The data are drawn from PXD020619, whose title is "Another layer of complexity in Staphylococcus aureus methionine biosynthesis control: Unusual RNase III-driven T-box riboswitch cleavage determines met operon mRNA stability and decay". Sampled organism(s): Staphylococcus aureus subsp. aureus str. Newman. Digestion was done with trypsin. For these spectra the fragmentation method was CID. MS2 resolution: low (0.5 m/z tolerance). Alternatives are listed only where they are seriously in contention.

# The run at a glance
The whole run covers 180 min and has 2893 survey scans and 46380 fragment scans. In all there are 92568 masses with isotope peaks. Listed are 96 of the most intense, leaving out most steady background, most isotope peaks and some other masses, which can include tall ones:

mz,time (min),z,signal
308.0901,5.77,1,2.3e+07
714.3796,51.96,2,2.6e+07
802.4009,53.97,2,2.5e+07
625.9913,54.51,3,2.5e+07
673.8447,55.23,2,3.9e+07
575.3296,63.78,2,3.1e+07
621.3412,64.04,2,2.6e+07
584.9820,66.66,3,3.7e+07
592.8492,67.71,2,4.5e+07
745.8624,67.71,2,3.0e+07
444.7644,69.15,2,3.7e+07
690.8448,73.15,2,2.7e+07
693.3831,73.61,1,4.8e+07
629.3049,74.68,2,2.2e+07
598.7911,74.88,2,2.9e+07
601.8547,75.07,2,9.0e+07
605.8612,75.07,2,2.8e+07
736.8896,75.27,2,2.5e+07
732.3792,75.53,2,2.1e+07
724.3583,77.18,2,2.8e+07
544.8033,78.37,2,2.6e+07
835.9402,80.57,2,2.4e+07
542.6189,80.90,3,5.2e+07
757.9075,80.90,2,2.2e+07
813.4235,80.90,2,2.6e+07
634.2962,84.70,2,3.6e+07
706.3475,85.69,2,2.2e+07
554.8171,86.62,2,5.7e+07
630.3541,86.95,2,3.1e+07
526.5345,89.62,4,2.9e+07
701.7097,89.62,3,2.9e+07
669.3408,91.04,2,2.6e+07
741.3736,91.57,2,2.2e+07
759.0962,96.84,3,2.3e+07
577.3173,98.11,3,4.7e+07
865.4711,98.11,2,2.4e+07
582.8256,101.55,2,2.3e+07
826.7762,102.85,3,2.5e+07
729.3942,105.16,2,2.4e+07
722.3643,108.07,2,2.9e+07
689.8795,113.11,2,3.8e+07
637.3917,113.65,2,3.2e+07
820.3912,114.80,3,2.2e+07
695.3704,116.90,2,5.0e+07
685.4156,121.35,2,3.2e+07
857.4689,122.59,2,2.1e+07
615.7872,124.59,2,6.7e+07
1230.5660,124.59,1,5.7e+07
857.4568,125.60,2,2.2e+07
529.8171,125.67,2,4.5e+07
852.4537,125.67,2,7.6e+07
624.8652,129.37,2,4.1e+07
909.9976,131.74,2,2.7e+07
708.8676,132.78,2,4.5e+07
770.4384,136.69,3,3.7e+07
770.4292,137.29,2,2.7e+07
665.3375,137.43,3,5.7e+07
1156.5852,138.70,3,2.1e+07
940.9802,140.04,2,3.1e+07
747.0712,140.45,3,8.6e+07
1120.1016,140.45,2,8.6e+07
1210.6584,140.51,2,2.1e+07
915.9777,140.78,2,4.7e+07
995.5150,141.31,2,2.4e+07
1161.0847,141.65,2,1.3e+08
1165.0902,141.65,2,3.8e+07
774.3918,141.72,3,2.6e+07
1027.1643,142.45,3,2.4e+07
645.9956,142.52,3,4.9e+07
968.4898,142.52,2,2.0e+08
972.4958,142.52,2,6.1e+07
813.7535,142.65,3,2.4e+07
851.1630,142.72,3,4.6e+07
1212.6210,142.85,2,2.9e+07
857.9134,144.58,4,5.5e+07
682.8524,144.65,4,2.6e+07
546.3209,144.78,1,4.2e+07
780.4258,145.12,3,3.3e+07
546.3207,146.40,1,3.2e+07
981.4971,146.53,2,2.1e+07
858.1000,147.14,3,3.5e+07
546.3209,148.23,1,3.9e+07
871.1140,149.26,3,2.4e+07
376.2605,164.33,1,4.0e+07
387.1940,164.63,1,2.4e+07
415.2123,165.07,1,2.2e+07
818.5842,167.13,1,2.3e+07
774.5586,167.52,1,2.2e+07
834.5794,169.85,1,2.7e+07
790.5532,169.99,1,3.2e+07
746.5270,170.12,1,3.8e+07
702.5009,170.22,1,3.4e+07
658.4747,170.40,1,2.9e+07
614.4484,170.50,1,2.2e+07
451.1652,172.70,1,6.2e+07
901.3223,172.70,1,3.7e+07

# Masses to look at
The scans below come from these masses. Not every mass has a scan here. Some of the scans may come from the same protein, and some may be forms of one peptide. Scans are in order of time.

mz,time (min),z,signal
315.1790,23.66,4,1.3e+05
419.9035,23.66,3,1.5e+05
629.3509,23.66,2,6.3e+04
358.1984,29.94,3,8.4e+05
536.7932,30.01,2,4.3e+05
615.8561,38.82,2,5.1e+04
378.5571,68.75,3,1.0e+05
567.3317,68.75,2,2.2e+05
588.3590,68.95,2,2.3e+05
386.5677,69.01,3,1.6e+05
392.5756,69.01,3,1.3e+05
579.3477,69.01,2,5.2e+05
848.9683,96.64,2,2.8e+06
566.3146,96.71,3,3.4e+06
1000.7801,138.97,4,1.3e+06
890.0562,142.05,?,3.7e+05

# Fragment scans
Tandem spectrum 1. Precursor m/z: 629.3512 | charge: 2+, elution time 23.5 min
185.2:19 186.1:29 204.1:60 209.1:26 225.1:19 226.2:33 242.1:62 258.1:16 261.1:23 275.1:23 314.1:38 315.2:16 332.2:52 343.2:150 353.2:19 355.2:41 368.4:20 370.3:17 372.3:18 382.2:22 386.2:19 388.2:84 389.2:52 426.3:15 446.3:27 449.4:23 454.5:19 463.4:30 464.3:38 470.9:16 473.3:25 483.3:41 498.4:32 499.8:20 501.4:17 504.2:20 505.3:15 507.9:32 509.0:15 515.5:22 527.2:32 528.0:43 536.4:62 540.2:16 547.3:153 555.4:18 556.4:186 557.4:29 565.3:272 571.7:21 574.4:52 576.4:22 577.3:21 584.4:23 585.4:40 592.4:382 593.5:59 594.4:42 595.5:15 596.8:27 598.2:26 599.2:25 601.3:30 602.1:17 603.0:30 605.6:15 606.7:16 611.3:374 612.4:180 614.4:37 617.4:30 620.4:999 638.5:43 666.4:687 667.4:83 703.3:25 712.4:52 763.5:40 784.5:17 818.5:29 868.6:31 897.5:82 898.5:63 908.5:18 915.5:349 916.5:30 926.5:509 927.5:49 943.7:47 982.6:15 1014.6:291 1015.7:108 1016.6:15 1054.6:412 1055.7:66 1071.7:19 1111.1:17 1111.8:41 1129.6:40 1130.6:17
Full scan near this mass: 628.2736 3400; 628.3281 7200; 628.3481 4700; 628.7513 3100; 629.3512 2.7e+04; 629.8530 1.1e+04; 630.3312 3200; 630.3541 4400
Identified fragments:
y2-H2O 186.1
y2 204.1
y3 332.2
b3 343.2
b10-H2O^2+ 547.3
b10^2+ 556.4
y5 592.4
y5 isotope 593.5
parent-H2O^2+ 620.4
b6 666.4
b6 isotope 667.4
b7 763.5
y7 818.5
y8-H2O 897.5
y8 915.5
y8 isotope 916.5
b8 926.5
b8 isotope 927.5
b9 1054.6
b9 isotope 1055.7
Potential peptides:
  SVRPPEPYKGK	0.99

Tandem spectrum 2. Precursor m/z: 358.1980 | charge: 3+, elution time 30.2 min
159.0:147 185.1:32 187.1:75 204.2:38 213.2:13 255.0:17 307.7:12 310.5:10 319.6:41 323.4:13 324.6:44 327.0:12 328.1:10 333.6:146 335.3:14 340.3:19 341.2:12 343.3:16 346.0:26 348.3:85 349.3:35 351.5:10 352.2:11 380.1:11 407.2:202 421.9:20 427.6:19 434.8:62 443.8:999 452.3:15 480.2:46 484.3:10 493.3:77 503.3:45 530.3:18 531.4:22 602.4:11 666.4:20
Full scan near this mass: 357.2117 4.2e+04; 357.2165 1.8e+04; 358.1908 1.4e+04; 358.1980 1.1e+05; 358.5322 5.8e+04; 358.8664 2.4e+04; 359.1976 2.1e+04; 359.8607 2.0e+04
Identified fragments:
a2 159.0
b2 187.1
y3^2+ 204.2
b6^2+ 333.6
y3 407.2
y7-H2O^2+ 434.8
y7^2+ 443.8
y8^2+ 493.3
b6 666.4
Potential peptides:
  SVRPPEPYK	0.99

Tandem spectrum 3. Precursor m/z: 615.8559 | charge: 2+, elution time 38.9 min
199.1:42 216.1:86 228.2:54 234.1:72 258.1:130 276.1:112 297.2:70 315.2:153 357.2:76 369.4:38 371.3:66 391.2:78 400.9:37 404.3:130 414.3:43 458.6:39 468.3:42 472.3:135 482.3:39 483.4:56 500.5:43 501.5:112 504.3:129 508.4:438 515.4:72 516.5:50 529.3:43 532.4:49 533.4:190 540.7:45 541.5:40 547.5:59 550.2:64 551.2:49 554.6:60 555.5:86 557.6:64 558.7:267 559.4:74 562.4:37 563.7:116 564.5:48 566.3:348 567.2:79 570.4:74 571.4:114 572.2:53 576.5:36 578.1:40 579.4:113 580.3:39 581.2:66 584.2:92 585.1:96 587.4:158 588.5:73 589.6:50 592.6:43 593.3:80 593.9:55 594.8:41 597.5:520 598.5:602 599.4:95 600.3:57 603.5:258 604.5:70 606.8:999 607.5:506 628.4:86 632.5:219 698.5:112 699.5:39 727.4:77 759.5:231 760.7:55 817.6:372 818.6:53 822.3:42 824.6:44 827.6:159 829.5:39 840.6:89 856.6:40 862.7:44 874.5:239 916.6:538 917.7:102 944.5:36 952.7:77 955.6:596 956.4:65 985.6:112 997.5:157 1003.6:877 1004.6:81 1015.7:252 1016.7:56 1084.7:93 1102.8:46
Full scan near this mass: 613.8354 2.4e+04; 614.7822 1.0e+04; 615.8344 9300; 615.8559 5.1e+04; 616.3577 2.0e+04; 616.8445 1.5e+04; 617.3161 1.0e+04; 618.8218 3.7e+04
Identified fragments:
b2-NH3 199.1
b2 216.1
y2 234.1
b3-H2O 297.2
b3 315.2
y4 404.3
b4 414.3
y9^2+ 508.4
y5-H2O 515.4
y5 533.4
a5 571.4
parent-H2O^2+ 606.8
y6 632.5
b6 698.5
b6 isotope 699.5
y7 817.6
y7 isotope 818.6
b7 827.6
y8 916.6
y8 isotope 917.7
b9 997.5
y9 1015.7
y9 isotope 1016.7
b10 1084.7
Potential peptides:
  NTVVK(cam)VEGISK	0.75
  other	0.25

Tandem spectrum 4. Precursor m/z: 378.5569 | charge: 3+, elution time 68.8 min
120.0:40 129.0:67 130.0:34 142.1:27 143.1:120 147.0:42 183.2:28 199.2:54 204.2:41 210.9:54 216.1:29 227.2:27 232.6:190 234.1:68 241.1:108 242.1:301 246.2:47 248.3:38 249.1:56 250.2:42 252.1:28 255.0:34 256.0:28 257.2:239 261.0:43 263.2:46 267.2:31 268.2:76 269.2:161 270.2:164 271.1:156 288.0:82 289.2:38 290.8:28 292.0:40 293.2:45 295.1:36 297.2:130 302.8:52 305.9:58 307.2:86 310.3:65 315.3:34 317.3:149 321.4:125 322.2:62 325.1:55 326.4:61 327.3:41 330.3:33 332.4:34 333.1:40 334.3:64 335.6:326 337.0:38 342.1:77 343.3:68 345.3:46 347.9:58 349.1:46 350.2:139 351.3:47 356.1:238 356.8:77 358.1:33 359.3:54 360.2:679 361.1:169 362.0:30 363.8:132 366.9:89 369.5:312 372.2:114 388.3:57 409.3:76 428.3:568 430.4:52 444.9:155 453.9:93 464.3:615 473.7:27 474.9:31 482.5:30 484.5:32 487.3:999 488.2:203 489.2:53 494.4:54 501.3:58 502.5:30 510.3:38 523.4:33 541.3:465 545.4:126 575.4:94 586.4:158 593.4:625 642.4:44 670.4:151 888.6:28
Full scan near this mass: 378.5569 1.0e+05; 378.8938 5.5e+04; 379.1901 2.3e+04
Identified fragments:
imm. F 120.0
y1 147.0
y4^2+ 232.6
b2 242.1
y2 246.2
y5^2+ 297.2
y3 317.3
b6^2+ 335.6
b4 428.3
b8^2+ 444.9
y4 464.3
b5 541.3
y5 593.4
b6 670.4
Potential peptides:
  KIDAIEFAVK	0.99

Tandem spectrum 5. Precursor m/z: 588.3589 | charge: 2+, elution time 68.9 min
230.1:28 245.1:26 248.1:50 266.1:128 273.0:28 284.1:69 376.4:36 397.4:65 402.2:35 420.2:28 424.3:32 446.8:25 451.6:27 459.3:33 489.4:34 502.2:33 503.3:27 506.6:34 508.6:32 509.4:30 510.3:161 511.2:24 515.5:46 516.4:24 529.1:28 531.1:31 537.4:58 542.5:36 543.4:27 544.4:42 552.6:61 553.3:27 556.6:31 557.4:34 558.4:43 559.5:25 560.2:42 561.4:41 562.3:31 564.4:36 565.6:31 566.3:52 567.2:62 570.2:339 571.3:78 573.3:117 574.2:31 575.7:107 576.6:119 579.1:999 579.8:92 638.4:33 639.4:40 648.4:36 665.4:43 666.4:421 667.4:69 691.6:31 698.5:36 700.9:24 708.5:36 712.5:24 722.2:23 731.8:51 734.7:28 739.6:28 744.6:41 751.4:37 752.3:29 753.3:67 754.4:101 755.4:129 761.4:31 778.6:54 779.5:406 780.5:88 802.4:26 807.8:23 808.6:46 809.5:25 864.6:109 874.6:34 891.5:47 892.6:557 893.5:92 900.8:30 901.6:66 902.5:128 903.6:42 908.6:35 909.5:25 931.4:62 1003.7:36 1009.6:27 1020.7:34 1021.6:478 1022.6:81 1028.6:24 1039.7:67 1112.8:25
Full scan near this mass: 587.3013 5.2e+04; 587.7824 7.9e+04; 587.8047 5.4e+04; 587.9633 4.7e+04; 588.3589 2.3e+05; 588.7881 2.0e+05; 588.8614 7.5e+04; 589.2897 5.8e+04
Identified fragments:
y2-H2O 266.1
y2 284.1
y3 397.4
b4 424.3
y4 510.3
y4 isotope 511.2
b5 537.4
parent-H2O^2+ 579.1
y5 639.4
b6-H2O 648.4
b6 666.4
b6 isotope 667.4
b7-H2O 761.4
b7 779.5
b7 isotope 780.5
a8 864.6
b8-H2O 874.6
y8-NH3 891.5
b8 892.6
b8 isotope 893.5
y8 908.6
y8 isotope 909.5
y9 1009.6
b9 1021.6
b9 isotope 1022.6
Potential peptides:
  R(+10)TVGLELLEK(+8)	0.99

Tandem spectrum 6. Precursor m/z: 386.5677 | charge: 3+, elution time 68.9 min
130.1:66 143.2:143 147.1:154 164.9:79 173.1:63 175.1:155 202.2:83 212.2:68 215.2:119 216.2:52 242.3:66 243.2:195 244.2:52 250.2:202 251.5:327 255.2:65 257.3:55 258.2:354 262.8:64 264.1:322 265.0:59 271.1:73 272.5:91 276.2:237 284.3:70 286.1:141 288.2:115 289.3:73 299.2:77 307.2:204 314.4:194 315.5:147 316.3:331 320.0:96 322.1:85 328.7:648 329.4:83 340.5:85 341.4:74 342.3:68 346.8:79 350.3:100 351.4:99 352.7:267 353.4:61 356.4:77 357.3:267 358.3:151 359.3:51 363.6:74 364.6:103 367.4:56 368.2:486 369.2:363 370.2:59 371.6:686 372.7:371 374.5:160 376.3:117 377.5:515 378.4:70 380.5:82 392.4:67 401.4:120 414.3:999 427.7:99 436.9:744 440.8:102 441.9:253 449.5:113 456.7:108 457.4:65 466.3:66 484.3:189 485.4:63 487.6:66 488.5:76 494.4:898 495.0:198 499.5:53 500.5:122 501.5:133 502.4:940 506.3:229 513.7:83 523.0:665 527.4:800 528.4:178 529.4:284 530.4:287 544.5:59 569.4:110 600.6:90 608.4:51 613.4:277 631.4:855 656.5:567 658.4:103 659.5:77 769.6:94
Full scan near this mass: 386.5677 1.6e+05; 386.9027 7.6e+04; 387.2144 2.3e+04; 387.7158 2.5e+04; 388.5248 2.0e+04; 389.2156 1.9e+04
Identified fragments:
y1 147.1
b2 258.2
b5^2+ 264.1
y2 276.2
y5^2+ 316.3
b6^2+ 328.7
b3 357.3
y7^2+ 401.4
b4 414.3
b8^2+ or y8-H2O^2+ 441.9
y9^2+ 501.5
y4 502.4
b9^2+ 506.3
b5 527.4
b5 isotope 528.4
y5 631.4
b6 656.5
b7 769.6
Potential peptides:
  RTVGLELLEK	0.99

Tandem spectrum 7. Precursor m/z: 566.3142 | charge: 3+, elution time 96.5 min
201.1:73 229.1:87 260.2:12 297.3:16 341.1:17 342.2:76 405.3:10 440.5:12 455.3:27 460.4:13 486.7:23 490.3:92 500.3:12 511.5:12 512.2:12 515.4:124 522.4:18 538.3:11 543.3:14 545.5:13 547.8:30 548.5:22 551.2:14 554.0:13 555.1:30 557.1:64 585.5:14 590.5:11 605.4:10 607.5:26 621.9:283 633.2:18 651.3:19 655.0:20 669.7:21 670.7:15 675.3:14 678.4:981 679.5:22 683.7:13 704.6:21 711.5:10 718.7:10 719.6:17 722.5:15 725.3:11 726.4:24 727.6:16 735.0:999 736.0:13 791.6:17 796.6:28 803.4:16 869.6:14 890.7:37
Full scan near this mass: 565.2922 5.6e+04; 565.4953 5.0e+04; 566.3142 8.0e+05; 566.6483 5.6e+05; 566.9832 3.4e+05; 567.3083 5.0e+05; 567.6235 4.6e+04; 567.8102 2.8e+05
Identified fragments:
a2 201.1
b2 229.1
b3 342.2
b4 455.3
y8^2+ 486.7
y13^3+ 490.3
y9^2+ 515.4
b10-H2O^2+ 547.8
b10^2+ 557.1
y11^2+ 621.9
b12^2+ 655.0
y12^2+ 678.4
y13^2+ 735.0
Potential peptides:
  DLILNVGYSHPVEIK	0.99

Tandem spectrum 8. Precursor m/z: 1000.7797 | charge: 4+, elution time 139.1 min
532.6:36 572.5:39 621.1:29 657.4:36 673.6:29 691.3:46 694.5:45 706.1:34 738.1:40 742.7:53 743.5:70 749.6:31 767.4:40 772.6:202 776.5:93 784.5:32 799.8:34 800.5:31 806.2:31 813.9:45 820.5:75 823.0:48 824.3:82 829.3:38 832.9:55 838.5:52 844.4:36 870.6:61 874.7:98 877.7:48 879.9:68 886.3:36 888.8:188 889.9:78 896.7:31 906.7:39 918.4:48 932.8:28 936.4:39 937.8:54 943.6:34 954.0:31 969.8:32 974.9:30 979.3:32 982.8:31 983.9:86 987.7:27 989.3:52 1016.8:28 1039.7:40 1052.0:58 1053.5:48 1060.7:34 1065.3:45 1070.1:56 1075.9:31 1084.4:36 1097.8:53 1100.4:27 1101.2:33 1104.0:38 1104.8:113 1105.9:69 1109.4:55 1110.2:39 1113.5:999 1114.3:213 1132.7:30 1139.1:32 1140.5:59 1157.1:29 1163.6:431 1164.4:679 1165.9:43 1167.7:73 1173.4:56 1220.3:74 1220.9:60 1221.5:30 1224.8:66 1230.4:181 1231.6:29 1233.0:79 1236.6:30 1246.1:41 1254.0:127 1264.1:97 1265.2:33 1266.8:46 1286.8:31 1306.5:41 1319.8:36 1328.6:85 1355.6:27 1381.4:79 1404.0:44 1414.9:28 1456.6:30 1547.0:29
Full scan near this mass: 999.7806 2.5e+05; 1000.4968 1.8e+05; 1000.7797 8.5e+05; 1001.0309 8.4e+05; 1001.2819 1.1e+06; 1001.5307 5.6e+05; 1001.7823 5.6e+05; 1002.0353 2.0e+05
Identified fragments:
b7 694.5
b15-H2O^2+ 772.6
y22^3+ 776.5
y21^2+ or b11-H2O 1113.5
y22^2+ 1163.6
y24^2+ or b36^3+ 1264.1
b13-NH3 or y25^2+ 1328.6
Potential peptides:
  LEAGLPLHGQDLTESITPYEGGIAFASK(+8)PLIDADFIGK(+8)	0.90

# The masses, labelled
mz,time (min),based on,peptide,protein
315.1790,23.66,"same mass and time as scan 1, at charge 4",SVRPPEPYKGK,rplF
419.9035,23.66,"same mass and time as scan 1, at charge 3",SVRPPEPYKGK,rplF
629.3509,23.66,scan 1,SVRPPEPYKGK,rplF
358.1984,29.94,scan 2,SVRPPEPYK,rplF
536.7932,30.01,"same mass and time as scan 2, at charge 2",SVRPPEPYK,rplF
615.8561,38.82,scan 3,NTVVK(cam)VEGISK (uncertain),"rplF, if the peptide is right"
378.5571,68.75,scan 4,KIDAIEFAVK,NWMN_1466 (or a close relative)
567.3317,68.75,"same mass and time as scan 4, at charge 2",KIDAIEFAVK,NWMN_1466 (or a close relative)
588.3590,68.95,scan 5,R(+10)TVGLELLEK(+8),gcvT
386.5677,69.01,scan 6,RTVGLELLEK,gcvT
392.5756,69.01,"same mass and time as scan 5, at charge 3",R(+10)TVGLELLEK(+8),gcvT
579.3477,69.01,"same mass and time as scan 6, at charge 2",RTVGLELLEK,gcvT
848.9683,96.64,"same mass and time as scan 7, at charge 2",DLILNVGYSHPVEIK,rplF
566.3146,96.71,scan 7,DLILNVGYSHPVEIK,rplF
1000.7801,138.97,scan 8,LEAGLPLHGQDLTESITPYEGGIAFASK(+8)PLIDADFIGK(+8),gcvT
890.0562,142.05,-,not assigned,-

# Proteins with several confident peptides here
- Scans 1, 2 and 7: 3 peptides of Large ribosomal subunit protein uL6 (rplF, A6QJ77). These scans cover residues 102-116 and 150-160 of its 178 residues. Scan 3 may belong here too.
- Scans 5, 6 and 8: 2 peptides of Aminomethyltransferase (gcvT, A6QH81). These scans cover residues 233-270 and 284-293 of its 363 residues.